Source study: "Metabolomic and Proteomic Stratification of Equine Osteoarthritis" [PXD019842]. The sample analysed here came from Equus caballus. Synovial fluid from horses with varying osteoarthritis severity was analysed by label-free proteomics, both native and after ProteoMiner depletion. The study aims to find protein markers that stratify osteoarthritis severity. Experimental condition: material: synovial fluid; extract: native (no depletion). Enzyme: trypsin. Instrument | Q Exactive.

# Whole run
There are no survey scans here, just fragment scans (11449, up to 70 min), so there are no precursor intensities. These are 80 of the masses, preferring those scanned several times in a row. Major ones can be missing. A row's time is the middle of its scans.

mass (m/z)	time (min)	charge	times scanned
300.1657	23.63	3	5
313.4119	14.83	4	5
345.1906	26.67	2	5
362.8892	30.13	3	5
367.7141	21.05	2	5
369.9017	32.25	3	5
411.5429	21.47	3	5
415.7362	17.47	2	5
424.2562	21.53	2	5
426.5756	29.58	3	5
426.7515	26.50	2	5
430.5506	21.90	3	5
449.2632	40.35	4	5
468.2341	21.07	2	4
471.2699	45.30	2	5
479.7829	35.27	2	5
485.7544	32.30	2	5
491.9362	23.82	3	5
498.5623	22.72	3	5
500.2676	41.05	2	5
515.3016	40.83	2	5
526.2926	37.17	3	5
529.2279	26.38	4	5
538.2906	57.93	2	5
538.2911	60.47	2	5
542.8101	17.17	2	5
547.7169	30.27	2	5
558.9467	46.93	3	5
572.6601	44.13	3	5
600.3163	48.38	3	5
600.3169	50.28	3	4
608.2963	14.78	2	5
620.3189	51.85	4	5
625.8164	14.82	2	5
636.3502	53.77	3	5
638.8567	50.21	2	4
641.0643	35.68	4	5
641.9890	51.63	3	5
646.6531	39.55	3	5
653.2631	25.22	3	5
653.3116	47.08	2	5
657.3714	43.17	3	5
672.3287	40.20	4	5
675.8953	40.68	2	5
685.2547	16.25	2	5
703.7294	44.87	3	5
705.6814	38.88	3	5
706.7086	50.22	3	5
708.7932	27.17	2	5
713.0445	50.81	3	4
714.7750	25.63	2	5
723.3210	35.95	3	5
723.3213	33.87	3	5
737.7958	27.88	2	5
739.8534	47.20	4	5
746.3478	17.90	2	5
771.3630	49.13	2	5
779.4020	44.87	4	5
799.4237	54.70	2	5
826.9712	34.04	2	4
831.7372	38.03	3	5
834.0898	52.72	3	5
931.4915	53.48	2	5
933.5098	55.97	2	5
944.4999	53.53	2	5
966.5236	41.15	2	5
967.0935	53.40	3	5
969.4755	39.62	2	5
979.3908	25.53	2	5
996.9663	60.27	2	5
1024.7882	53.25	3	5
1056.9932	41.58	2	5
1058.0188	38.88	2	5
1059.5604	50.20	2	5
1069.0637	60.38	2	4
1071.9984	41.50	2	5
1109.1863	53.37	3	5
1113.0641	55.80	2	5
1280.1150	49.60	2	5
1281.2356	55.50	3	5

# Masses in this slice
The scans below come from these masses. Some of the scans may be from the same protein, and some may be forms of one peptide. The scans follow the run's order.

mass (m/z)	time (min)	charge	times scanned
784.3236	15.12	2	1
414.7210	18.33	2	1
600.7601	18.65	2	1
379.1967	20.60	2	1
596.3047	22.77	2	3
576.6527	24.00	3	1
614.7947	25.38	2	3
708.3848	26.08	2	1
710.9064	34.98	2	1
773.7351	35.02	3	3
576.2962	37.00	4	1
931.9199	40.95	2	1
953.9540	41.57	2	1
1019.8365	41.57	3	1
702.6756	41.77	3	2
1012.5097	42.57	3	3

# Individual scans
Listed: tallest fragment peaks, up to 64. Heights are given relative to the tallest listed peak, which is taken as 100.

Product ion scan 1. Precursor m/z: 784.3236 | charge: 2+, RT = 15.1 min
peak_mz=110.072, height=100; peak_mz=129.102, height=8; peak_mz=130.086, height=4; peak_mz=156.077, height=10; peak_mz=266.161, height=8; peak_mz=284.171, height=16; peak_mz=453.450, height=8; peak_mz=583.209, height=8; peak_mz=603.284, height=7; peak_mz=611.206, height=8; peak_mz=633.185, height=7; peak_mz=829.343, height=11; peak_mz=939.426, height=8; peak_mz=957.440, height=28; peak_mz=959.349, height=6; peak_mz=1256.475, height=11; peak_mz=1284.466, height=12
Peaks accounted for: 110.072 imm(H); 129.102 y1-H2O; 130.086 y1-NH3; 266.161 y2-H2O; 284.171 y2; 583.209 a5; 603.284 y5; 611.206 b5; 939.426 y8-H2O; 957.440 y8; 1256.475 a11; 1284.466 b11
Peptide: DDNEHPQEPAEHK + a sodium ion in place of a proton (+21.982 Da) (site open)
Conf.: 40%
Runners-up: something unlisted (prob. 60%)

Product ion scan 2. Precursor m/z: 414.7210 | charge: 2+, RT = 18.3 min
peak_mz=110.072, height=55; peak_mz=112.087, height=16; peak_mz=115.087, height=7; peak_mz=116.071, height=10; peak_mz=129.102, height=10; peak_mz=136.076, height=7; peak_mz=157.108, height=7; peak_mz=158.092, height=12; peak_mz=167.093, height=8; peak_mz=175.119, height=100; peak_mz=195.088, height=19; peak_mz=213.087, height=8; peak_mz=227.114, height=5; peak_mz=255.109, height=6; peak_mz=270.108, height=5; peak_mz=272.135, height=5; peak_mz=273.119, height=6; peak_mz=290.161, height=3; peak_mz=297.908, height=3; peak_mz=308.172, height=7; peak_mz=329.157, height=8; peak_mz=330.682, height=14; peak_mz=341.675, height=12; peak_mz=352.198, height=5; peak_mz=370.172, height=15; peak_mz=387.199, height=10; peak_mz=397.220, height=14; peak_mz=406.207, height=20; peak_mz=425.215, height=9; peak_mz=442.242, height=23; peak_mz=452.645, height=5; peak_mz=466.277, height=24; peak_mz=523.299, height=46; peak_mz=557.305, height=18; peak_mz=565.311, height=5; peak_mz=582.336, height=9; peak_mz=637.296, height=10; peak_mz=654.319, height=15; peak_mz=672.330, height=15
Peaks accounted for: 112.087 imm(R-NH3); 157.108 y1-H2O; 158.092 y1-NH3; 175.119 y1; 255.109 b2-NH3; 270.108 int PDG; 272.135 b2; 329.157 y3-H2O; 406.207 p-NH3++; 557.305 y5; 637.296 b6-NH3; 654.319 b6; 672.330 y6
Peptide: RDLPDGR
Conf.: 50%
Runners-up: something unlisted (prob. 50%)

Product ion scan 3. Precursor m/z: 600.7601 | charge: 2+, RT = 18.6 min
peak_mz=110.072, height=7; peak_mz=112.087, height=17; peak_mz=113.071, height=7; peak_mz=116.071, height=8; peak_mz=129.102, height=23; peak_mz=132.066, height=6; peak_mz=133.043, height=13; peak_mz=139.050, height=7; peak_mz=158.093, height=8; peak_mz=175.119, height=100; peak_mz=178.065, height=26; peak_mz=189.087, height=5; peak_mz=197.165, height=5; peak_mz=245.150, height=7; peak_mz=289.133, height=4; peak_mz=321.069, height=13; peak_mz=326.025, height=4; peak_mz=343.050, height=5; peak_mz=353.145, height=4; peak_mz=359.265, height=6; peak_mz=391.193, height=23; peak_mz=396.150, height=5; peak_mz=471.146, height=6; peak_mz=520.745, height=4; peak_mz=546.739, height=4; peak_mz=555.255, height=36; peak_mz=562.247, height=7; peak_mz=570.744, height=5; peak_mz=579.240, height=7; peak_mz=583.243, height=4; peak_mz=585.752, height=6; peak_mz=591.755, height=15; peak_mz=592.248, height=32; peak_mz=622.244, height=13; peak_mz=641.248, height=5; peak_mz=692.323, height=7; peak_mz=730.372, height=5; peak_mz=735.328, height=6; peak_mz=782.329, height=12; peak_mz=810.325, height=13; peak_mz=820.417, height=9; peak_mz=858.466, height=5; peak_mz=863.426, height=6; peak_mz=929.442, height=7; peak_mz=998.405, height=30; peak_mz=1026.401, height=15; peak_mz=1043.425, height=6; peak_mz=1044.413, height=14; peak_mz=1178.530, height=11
Peaks accounted for: 112.087 imm(R-NH3); 133.043 a1; 158.093 y1-NH3; 175.119 y1; 289.133 int C(+57.02)K; 321.069 b2; 391.193 y3; 520.745 y8++; 562.247 b4; 591.755 p-H2O++; 592.248 p-NH3++; 622.244 y5-NH3; 735.328 y6-NH3; 782.329 a6; 810.325 b6; 863.426 y7-NH3; 998.405 a8; 1026.401 b8
Peptide: C(+57.02)C(+57.02)KLPESER plus a sodium ion in place of a proton (+21.982 Da), site not determined
Conf.: 90%
Runners-up: -

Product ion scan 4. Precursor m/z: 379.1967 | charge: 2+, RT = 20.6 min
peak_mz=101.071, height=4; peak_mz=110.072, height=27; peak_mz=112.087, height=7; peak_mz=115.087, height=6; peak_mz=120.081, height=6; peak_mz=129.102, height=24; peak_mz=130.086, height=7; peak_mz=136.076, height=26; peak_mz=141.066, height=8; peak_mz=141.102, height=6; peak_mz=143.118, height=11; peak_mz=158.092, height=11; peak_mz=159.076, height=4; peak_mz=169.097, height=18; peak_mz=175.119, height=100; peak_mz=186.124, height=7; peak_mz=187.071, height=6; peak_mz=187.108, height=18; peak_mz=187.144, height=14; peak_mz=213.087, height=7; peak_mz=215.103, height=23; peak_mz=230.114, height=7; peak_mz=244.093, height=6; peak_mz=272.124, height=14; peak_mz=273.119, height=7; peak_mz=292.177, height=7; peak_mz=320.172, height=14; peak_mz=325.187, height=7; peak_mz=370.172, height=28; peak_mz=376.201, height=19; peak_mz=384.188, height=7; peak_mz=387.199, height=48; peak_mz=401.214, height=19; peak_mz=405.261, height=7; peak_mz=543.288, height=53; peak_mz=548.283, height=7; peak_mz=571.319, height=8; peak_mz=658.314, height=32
Peaks accounted for: 112.087 imm(R-NH3); 158.092 y1-NH3; 175.119 y1; 187.108 a2; 213.087 int PD; 215.103 b2; 272.124 b3; 273.119 y2-NH3; 370.172 y3-NH3; 387.199 y3; 543.288 y5; 658.314 y6
Peptide: VDGVPDR
Conf.: 98%
Runners-up: -

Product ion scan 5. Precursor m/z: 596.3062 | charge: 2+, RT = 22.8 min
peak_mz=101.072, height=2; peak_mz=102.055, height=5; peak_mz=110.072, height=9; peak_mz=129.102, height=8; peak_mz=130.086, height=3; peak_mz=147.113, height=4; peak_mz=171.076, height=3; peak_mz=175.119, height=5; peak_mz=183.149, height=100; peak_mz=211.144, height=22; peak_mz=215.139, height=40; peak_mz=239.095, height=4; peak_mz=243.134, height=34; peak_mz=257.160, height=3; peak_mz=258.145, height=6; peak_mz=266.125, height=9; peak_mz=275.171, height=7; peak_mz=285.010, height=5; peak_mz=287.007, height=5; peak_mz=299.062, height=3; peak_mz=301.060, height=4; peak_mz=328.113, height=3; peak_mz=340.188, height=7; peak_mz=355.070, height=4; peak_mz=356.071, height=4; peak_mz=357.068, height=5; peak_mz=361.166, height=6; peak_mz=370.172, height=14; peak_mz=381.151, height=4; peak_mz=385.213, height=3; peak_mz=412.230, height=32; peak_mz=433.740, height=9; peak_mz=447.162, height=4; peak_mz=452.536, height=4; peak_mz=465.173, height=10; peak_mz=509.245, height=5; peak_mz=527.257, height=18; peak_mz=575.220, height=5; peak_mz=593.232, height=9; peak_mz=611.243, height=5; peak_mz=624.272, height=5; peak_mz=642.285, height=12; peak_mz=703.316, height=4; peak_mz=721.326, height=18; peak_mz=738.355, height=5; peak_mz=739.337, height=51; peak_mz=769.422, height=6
Peaks accounted for: none made
Peptide: unknown

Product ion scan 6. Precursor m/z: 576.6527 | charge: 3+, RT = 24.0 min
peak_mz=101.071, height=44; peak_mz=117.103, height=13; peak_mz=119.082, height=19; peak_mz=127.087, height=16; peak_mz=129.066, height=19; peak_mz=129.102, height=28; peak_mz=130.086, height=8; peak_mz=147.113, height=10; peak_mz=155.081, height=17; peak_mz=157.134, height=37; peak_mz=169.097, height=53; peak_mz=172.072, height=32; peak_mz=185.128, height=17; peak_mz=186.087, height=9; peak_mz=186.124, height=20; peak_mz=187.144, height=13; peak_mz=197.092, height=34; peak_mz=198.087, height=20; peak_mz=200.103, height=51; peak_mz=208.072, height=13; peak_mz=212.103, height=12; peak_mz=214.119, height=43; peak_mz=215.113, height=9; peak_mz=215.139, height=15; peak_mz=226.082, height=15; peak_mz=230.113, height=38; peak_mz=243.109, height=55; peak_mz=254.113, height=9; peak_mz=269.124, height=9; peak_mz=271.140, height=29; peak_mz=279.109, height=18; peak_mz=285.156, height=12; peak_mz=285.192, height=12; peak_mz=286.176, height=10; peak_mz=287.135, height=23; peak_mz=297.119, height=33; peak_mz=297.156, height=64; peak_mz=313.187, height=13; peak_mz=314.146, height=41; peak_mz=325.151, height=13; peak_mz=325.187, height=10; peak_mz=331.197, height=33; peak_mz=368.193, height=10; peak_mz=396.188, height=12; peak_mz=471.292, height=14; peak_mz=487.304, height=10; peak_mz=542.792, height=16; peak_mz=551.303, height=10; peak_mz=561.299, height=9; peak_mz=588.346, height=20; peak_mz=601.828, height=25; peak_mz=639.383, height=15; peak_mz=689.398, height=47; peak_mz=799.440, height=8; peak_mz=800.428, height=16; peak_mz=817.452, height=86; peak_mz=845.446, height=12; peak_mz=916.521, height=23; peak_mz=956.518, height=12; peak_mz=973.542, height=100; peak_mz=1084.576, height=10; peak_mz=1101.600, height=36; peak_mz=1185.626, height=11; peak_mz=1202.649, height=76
Peaks accounted for: 101.071 imm(Q); 129.066 int GA; 129.102 y1-H2O; 130.086 y1-NH3; 147.113 y1; 157.134 int AI-CO; 172.072 int NG; 185.128 int AI; 186.087 int QG; 186.124 a2; 187.144 int IT-CO; 197.092 b2-NH3; 200.103 int GAA; 212.103 int TQ-H2O; 214.119 b2; 215.139 int IT; 230.113 int TQ; 243.109 int NGA; 254.113 b3-NH3; 269.124 int TQG-H2O; 271.140 b3; 285.156 int QGV; 286.176 int AIT; 287.135 int TQG; 313.187 y3-H2O; 314.146 int NGAA; 325.151 b4-NH3; 331.197 y3; 396.188 b5-NH3; 487.304 y4; 542.792 y10-NH3++; 551.303 y10++; 588.346 y5; 601.828 y11++; 689.398 y6; 799.440 y7-H2O; 800.428 y7-NH3; 817.452 y7; 916.521 y8; 956.518 y9-NH3; 973.542 y9; 1084.576 y10-NH3; 1101.600 y10; 1185.626 y11-NH3; 1202.649 y11
Peptide: VNGAAITQGVQTTRPSK
Conf.: 99%
Runners-up: -

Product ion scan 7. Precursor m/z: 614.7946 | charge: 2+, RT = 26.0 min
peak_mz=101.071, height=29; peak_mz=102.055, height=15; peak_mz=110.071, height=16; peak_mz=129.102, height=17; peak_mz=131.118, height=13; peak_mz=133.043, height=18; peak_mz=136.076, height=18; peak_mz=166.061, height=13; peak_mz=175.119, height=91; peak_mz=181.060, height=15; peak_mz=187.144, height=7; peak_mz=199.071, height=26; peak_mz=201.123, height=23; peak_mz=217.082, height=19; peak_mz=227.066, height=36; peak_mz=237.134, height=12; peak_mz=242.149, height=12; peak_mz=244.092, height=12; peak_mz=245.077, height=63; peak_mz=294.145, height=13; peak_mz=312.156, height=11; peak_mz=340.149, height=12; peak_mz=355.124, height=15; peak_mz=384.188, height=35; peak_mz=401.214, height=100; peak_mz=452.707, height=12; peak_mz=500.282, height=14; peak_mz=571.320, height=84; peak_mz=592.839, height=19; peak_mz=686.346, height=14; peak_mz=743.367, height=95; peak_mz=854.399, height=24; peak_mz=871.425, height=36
Peaks accounted for: 101.071 imm(Q); 102.055 a1; 175.119 y1; 217.082 a2; 227.066 b2-H2O; 242.149 int LQ; 244.092 int GDA; 245.077 b2; 340.149 b3-H2O; 384.188 y3-NH3; 401.214 y3; 500.282 y4; 571.320 y5; 686.346 y6; 743.367 y7; 854.399 y8-NH3; 871.425 y8
Peptide: EDLQGDAVPER
Conf.: 99%
Runners-up: -

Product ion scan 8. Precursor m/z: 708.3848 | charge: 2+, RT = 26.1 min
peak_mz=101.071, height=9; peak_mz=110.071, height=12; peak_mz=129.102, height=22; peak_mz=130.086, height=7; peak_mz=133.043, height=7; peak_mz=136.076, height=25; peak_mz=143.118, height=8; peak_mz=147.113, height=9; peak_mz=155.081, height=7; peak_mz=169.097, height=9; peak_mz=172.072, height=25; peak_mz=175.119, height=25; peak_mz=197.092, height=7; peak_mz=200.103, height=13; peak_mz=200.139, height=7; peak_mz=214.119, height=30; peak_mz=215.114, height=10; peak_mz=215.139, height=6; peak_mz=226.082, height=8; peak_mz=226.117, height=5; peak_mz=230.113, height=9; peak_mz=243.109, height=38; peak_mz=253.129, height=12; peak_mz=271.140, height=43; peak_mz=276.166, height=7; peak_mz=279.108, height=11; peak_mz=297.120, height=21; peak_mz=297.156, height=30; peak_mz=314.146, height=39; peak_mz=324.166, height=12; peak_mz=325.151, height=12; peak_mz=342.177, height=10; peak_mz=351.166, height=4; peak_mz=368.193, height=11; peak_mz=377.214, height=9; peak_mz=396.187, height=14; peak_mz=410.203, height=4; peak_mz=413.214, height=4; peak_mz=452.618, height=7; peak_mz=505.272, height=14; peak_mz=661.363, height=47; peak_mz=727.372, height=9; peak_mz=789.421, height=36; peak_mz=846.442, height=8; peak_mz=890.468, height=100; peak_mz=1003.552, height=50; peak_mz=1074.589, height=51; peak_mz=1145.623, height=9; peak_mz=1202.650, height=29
Against scan 6, this peptide measures about 312.18 Da lighter. Recurring here: scan 6's b2 and b3. Moved by the same mass: scan 6's y4 to 175.119 (y1 here), y5 to 276.166 (y2 here), y6 to 377.214 (y3 here), y7 to 505.272 (y4 here), y9 to 661.363 (y6 here).
Peaks accounted for: 101.071 imm(Q); 172.072 int NG; 175.119 y1; 197.092 b2-NH3; 200.103 int GAA; 214.119 b2; 215.139 int IT; 230.113 int TQ; 243.109 int NGA; 253.129 b3-H2O; 271.140 b3; 276.166 y2; 314.146 int NGAA; 324.166 b4-H2O; 325.151 b4-NH3; 342.177 b4; 377.214 y3; 396.187 b5-NH3; 413.214 b5; 505.272 y4; 661.363 y6; 789.421 y7; 890.468 y8; 1003.552 y9; 1074.589 y10; 1145.623 y11; 1202.650 y12
Peptide: VNGAAITQGVQTTR
Conf.: 98%
Runners-up: -

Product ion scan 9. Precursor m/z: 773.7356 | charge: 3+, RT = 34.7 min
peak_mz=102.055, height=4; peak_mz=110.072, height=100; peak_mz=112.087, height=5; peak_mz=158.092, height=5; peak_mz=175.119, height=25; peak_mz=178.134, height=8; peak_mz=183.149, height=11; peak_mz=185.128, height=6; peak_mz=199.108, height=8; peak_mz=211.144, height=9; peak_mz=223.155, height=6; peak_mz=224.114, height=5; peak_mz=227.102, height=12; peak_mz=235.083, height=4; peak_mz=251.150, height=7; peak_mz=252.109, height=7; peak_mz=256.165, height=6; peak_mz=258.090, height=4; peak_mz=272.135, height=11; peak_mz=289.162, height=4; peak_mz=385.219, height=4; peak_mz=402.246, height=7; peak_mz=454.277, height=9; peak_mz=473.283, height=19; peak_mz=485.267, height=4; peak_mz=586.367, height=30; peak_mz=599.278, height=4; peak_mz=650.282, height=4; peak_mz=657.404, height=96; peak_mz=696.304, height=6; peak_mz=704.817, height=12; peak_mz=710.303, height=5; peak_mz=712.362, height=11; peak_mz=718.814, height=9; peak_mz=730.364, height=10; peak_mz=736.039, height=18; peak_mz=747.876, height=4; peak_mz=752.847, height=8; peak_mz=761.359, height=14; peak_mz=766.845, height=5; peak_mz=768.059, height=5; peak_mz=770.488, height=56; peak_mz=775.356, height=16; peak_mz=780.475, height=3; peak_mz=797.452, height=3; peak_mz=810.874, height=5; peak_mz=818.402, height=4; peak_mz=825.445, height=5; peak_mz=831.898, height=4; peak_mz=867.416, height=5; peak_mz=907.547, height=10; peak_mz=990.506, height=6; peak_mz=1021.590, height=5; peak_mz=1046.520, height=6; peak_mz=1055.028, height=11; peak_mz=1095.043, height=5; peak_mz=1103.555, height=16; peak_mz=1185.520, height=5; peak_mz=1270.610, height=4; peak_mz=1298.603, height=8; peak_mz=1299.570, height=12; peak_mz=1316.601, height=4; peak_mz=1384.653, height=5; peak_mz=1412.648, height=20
Peaks accounted for: 102.055 imm(E); 110.072 imm(H); 112.087 imm(R-NH3); 158.092 y1-NH3; 175.119 y1; 183.149 a2; 185.128 int LA; 199.108 int PE-CO; 211.144 b2; 223.155 int HL-CO; 224.114 int NH-CO; 227.102 int PE; 251.150 int HL; 252.109 int NH; 256.165 int ALA; 258.090 int PC(+57.02); 272.135 y2-NH3; 289.162 y2; 385.219 y3-NH3; 402.246 y3; 454.277 y8++; 473.283 y4; 586.367 y5; 599.278 int PESER; 657.404 y6; 712.362 b6; 736.039 y19+++; 747.876 y13++; 766.845 b13-NH3++; 768.059 p-NH3+++; 770.488 y7; 775.356 b13++; 797.452 a7; 825.445 b7; 831.898 b14++; 867.416 b15++; 907.547 y8; 990.506 y17++; 1021.590 y9; 1046.520 y18-NH3++; 1055.028 y18++; 1095.043 y19-NH3++; 1103.555 y19++; 1270.610 a11; 1298.603 b11; 1384.653 a12; 1412.648 b12
Peptide: LPESERLPC(+57.02)SENHLALALNR
Conf.: 99%
Runners-up: -

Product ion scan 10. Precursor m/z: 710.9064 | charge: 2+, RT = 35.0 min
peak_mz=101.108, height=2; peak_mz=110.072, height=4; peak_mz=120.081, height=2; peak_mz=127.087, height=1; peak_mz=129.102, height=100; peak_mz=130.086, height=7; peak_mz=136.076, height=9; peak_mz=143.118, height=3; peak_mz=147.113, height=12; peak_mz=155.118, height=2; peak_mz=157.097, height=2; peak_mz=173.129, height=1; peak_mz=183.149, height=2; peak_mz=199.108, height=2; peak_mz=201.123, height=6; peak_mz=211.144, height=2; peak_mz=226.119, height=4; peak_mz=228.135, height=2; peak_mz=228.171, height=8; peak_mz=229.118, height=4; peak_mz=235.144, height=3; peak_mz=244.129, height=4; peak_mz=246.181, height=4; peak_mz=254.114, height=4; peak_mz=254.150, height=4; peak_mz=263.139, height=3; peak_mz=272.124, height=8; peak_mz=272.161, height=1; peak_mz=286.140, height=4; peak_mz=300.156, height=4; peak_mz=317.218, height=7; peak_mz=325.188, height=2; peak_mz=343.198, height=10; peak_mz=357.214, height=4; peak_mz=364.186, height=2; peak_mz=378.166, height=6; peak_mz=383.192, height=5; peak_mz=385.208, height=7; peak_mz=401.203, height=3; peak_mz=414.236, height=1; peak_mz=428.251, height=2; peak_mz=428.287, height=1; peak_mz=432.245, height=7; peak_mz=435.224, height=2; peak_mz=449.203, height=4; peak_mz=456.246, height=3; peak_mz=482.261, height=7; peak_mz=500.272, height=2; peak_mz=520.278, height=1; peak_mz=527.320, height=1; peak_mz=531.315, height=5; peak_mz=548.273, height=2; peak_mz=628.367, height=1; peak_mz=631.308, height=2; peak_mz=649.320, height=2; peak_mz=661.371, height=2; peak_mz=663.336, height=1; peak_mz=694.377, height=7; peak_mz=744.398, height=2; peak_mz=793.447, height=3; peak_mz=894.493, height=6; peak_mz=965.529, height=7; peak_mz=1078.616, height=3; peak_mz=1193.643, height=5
Peaks accounted for: 101.108 imm(K); 129.102 y1-H2O; 130.086 y1-NH3; 136.076 imm(Y); 147.113 y1; 211.144 b2-NH3; 228.171 b2; 246.181 y2; 254.150 int ATV-H2O; 272.161 int ATV; 286.140 int VDA; 300.156 int DLA; 317.218 y3; 325.188 b3-H2O; 343.198 b3; 357.214 int KDL; 364.186 int TVY; 378.166 int YVD; 385.208 int VDAV; 401.203 int DLAT; 414.236 y4-H2O; 428.251 int KDLA; 432.245 y4; 435.224 int ATVY; 449.203 int YVDA; 527.320 b5; 531.315 y5; 628.367 b6; 661.371 y12++; 694.377 y6; 793.447 y7; 894.493 y8; 965.529 y9; 1078.616 y10; 1193.643 y11
Peptide: VKDLATVYVDAVK
Conf.: 99%
Runners-up: -

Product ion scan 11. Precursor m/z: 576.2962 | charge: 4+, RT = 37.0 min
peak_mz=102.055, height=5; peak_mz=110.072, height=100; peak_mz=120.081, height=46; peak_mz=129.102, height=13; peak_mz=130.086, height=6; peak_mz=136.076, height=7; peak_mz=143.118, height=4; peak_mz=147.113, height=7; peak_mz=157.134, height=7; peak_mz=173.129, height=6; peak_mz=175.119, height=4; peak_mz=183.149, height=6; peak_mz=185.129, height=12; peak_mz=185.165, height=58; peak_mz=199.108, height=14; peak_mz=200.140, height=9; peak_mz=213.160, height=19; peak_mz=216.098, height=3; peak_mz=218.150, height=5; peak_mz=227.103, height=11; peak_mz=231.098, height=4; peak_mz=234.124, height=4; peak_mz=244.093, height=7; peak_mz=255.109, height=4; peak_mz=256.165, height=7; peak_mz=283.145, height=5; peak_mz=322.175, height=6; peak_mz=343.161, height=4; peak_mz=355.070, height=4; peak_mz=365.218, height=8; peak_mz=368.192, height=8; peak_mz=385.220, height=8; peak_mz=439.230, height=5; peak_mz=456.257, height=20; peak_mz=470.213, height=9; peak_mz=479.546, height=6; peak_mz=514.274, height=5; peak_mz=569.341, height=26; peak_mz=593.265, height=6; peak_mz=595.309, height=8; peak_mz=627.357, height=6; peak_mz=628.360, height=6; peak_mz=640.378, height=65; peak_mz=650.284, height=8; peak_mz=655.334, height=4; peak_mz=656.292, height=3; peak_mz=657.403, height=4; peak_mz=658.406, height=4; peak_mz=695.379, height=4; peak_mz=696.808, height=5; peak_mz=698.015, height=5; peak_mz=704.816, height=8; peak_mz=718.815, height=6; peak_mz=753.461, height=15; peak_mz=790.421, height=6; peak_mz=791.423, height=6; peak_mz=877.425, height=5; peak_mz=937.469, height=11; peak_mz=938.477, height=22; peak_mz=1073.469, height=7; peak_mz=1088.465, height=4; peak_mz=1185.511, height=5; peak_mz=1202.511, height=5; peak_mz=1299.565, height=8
Peaks accounted for: 102.055 imm(E); 110.072 imm(H); 157.134 int LA-CO; 175.119 y1; 183.149 a2; 185.129 int LA; 199.108 int PE-CO; 216.098 int EN-CO; 227.103 int PE; 244.093 int EN; 255.109 y2-NH3; 256.165 int ALA; 322.175 b3-H2O; 368.192 y3-NH3; 385.220 y3; 439.230 y4-NH3; 456.257 y4; 569.341 y5; 640.378 y6; 698.015 y18+++; 753.461 y7; 938.477 y16++
Peptide: LPESERLPC(+57.02)SENHLALALN(-17.03)R
Conf.: 40%
Runners-up: something unlisted (prob. 60%)

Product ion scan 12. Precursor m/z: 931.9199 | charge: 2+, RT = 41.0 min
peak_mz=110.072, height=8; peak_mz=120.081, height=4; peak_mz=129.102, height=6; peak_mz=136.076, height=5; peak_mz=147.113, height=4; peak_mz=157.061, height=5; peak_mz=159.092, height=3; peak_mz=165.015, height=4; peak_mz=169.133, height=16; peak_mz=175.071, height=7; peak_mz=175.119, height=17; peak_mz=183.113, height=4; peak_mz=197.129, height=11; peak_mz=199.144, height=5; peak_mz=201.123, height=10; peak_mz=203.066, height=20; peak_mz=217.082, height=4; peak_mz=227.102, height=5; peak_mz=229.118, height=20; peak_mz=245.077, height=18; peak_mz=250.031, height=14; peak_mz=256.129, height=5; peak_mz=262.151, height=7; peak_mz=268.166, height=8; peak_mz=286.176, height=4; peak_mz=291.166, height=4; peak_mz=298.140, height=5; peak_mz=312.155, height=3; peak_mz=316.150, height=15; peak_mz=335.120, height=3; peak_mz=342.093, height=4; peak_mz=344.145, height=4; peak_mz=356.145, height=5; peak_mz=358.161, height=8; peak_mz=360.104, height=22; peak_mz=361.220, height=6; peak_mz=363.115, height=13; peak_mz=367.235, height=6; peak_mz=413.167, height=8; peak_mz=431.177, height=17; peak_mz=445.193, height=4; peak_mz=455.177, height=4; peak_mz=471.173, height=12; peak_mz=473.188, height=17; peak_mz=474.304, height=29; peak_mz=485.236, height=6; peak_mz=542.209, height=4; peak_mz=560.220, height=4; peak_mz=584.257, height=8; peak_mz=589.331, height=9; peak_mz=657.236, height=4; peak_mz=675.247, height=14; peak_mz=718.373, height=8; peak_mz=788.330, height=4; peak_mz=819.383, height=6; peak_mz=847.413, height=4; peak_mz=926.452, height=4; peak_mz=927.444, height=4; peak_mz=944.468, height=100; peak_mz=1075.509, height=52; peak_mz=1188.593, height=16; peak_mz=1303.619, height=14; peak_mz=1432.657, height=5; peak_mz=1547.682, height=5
Peaks accounted for: 175.071 a2; 175.119 y1; 201.123 int DL-CO; 203.066 b2; 217.082 int DE-CO; 227.102 int PE; 229.118 int DL; 245.077 int DE; 262.151 y2; 298.140 b3-H2O; 316.150 b3; 342.093 int DED-H2O; 344.145 int DLD; 356.145 int PEE; 358.161 int LDE; 360.104 int DED; 361.220 y3; 413.167 b4-H2O; 431.177 b4; 471.173 int PEED; 473.188 int DLDE; 474.304 y4; 542.209 b5-H2O; 560.220 b5; 584.257 int PEEDI; 589.331 y5; 657.236 b6-H2O; 675.247 b6; 718.373 y6; 788.330 b7; 847.413 y7; 926.452 y8-H2O; 927.444 y8-NH3; 944.468 y8; 1075.509 y9; 1188.593 y10; 1303.619 y11; 1432.657 y12; 1547.682 y13
Peptide: SDLDEDIMPEEDIVSR
Conf.: 99%
Runners-up: -

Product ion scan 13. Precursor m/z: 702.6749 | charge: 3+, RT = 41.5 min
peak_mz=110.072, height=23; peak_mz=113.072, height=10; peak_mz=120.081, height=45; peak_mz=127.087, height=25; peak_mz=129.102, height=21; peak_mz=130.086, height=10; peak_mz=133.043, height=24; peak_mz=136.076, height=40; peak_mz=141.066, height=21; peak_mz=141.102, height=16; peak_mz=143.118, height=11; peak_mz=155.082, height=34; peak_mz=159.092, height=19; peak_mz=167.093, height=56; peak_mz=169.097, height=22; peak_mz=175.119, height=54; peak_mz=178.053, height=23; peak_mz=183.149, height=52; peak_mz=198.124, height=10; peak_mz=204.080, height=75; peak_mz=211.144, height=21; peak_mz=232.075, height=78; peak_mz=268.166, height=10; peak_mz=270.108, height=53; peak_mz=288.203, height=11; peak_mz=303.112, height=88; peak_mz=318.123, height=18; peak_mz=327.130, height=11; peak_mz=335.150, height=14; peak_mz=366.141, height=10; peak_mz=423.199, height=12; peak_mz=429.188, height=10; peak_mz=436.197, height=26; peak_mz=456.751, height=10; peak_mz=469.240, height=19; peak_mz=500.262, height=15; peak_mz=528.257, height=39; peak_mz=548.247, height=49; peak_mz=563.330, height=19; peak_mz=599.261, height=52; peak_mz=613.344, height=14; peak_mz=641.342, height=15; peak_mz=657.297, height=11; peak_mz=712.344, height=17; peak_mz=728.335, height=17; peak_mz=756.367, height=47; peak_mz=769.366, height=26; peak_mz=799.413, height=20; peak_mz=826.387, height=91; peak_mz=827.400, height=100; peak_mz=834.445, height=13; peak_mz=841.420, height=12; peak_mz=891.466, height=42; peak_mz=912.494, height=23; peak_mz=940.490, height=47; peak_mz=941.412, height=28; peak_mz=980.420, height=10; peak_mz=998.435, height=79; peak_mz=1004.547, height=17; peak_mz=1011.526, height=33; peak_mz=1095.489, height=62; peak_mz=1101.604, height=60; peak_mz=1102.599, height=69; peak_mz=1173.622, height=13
Peaks accounted for: 110.072 imm(H); 120.081 imm(F); 127.087 int PG-CO; 129.102 a1; 133.043 imm(C(cam)); 136.076 imm(Y); 141.102 int AP-CO; 155.082 int PG; 169.097 int AP; 175.119 y1; 270.108 int PGD; 318.123 y2-NH3; 327.130 int PGDG; 335.150 y2; 436.197 y3; 500.262 a4; 528.257 b4; 548.247 y10++; 599.261 y4; 613.344 a5; 641.342 b5; 712.344 y5; 756.367 b6; 769.366 y6; 799.413 a7; 826.387 y7; 827.400 b7; 912.494 a8; 940.490 b8; 941.412 y8; 980.420 y9-H2O; 998.435 y9; 1011.526 b9; 1095.489 y10
Peptide: (+57.02)-VSFHLDALAPGDGGLYTC(+57.02)R
Conf.: 45%
Runners-up: VSFH(+57.02)LDALAPGDGGLYTC(+57.02)R (prob. 30%); something unlisted (prob. 25%)

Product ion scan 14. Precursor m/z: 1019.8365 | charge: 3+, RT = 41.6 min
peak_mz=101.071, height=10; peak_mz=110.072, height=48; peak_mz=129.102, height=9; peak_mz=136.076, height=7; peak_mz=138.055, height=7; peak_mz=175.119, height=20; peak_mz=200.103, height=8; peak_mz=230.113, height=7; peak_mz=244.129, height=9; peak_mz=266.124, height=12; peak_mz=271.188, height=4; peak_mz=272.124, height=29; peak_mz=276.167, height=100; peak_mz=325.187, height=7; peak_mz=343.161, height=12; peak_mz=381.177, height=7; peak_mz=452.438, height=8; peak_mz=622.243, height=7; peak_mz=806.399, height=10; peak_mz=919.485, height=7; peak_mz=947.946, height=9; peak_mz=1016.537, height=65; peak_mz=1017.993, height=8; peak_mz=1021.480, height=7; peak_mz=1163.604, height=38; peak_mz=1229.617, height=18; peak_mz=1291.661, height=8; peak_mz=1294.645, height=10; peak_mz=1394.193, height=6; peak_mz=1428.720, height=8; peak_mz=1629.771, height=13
Peaks accounted for: 101.071 imm(Q); 110.072 imm(H); 175.119 y1; 200.103 int AQ; 244.129 a3; 266.124 int HQ; 272.124 b3; 276.167 y2; 325.187 int PVQ; 343.161 b4; 806.399 y8; 919.485 y9; 947.946 b18++; 1016.537 y10; 1017.993 y19++; 1021.480 b19++; 1163.604 y11; 1229.617 y23++; 1291.661 y12; 1428.720 y13; 1629.771 b16
Peptide: DGVAQEPVQVGSPTIEHQFPLGAVTSDTR with a sodium ion in place of a proton (+21.982 Da); the site is not settled
Conf.: 40%
Runners-up: something unlisted (prob. 60%)

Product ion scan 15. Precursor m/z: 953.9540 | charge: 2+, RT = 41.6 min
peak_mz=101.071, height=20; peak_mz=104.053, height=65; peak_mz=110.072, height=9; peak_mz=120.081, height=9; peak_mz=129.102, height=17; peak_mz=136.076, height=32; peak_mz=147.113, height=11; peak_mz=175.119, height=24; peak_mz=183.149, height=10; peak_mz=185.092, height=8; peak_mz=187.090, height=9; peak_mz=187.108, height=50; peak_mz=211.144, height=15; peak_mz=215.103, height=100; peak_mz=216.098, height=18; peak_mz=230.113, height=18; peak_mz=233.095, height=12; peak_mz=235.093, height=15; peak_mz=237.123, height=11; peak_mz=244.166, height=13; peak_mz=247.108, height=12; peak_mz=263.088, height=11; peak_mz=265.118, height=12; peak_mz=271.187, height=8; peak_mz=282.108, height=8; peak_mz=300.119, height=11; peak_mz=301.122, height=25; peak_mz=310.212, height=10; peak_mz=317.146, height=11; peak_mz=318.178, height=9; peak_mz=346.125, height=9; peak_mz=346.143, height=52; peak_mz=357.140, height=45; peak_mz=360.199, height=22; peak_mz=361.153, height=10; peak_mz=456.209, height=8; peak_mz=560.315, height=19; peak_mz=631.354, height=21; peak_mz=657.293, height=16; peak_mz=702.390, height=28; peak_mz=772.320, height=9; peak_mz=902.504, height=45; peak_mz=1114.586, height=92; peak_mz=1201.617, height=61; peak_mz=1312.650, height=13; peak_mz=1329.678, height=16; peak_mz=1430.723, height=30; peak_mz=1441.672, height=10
Peaks accounted for: 101.071 imm(Q); 104.053 imm(M); 175.119 y1; 185.092 int SP; 187.108 a2; 215.103 b2; 216.098 int QS; 230.113 int TQ; 233.095 int MT; 235.093 int MM-CO; 263.088 int MM; 282.108 int SPD-H2O; 300.119 int SPD; 317.146 int TQS; 346.143 b3; 360.199 y3; 361.153 int MTQ; 560.315 y5; 631.354 y6; 702.390 y7; 902.504 y9; 1114.586 y11; 1201.617 y12; 1312.650 y13-NH3; 1329.678 y13; 1430.723 y14
Peptide: DVMMTQSPDSLAASLGQR
Conf.: 99%
Runners-up: -

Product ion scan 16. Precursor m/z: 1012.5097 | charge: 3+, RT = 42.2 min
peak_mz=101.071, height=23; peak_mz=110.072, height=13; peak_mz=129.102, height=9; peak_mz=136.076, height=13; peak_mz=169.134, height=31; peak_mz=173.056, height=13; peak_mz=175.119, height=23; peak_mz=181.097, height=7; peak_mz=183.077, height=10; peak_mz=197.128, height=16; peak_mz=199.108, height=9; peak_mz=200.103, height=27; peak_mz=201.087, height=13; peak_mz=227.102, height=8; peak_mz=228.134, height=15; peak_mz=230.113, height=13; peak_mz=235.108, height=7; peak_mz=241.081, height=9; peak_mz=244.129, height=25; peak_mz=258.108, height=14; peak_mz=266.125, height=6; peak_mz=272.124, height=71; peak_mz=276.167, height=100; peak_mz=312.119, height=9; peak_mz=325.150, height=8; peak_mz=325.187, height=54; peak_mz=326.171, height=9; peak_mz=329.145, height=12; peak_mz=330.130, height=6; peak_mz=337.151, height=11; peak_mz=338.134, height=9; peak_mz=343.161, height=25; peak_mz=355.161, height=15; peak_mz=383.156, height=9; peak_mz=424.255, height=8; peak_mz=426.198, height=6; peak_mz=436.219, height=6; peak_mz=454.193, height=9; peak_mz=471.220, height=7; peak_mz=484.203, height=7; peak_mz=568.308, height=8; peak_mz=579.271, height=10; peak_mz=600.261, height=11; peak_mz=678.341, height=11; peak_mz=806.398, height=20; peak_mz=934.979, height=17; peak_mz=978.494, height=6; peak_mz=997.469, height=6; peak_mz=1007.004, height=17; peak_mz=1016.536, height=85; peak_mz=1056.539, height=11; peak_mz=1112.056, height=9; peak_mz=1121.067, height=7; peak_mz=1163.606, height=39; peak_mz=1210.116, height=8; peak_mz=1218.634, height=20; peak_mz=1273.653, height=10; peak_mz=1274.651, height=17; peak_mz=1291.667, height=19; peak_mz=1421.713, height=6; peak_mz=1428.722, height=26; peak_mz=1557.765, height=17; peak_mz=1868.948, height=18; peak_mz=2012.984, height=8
Peaks accounted for: 101.071 imm(Q); 110.072 imm(H); 169.134 int PV-CO; 173.056 b2; 175.119 y1; 181.097 int PT-H2O; 197.128 int PV; 199.108 int PT; 200.103 int AQ; 227.102 int EP; 228.134 int VQ; 230.113 int QE-CO; 244.129 a3; 258.108 int QE; 266.125 int HQ; 272.124 b3; 276.167 y2; 325.150 b4-H2O; 325.187 int PVQ; 326.171 int EPV; 329.145 int AQE; 337.151 int QEP-H2O; 343.161 b4; 355.161 int QEP; 424.255 int PVQV; 426.198 int AQEP; 454.193 b5-NH3; 471.220 b5; 568.308 int PVQVGS; 579.271 y5; 600.261 b6; 678.341 y6; 806.398 y8; 934.979 y17++; 978.494 y18++; 1007.004 y19++; 1016.536 y10; 1056.539 y20++; 1112.056 y21-NH3++; 1163.606 y11; 1210.116 y23-NH3++; 1218.634 y23++; 1273.653 y12-H2O; 1291.667 y12; 1428.722 y13; 1557.765 y14; 1868.948 y17
Peptide: DGVAQEPVQVGSPTIEHQFPLGAVTSDTR
Conf.: 99%
Runners-up: -

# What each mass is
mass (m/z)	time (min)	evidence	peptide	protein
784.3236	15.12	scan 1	DDNEHPQEPAEHK and a sodium ion in place of a proton (+21.982 Da), position not fixed by the fragments (only a guess)	SERPINA1, if the peptide is right
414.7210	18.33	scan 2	RDLPDGR (only a guess)	-
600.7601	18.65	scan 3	C(+57.02)C(+57.02)KLPESER with a sodium ion in place of a proton (+21.982 Da); the site is not settled	ALB
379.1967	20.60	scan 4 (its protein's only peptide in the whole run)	VDGVPDR	CHAF1A (rests on one peptide)
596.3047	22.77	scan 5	not assigned	-
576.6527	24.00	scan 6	VNGAAITQGVQTTRPSK	a variant or close relative of IGL
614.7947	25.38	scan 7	EDLQGDAVPER	SERPINA1
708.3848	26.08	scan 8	VNGAAITQGVQTTR	a variant or close relative of IGL
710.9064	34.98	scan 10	VKDLATVYVDAVK	APOA1
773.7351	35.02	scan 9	LPESERLPC(+57.02)SENHLALALNR	ALB
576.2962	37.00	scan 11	LPESERLPC(+57.02)SENHLALALN(-17.03)R (only a guess)	ALB, if the peptide is right
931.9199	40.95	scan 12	SDLDEDIMPEEDIVSR	Complement C3 (A0A9L0RG95)
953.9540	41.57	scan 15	DVMMTQSPDSLAASLGQR	Ig-like domain-containing protein (A0A9L0T8T8)
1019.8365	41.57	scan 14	DGVAQEPVQVGSPTIEHQFPLGAVTSDTR and a sodium ion in place of a proton (+21.982 Da), position not fixed by the fragments (only a guess)	A1BG, if the peptide is right
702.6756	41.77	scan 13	(+57.02)-VSFHLDALAPGDGGLYTC(+57.02)R (only a guess)	A1BG, if the peptide is right
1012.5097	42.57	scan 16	DGVAQEPVQVGSPTIEHQFPLGAVTSDTR	A1BG

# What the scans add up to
- Scans 3 and 9: 2 peptides of Albumin (ALB, P35747). These scans cover residues 460-482 of its 607 residues. Scan 11 may belong here too.
- Scans 6 and 8: 2 peptides of Immmunoglobulin lambda light chain variable region (IGL, A0A0A1E981) or of its close relatives.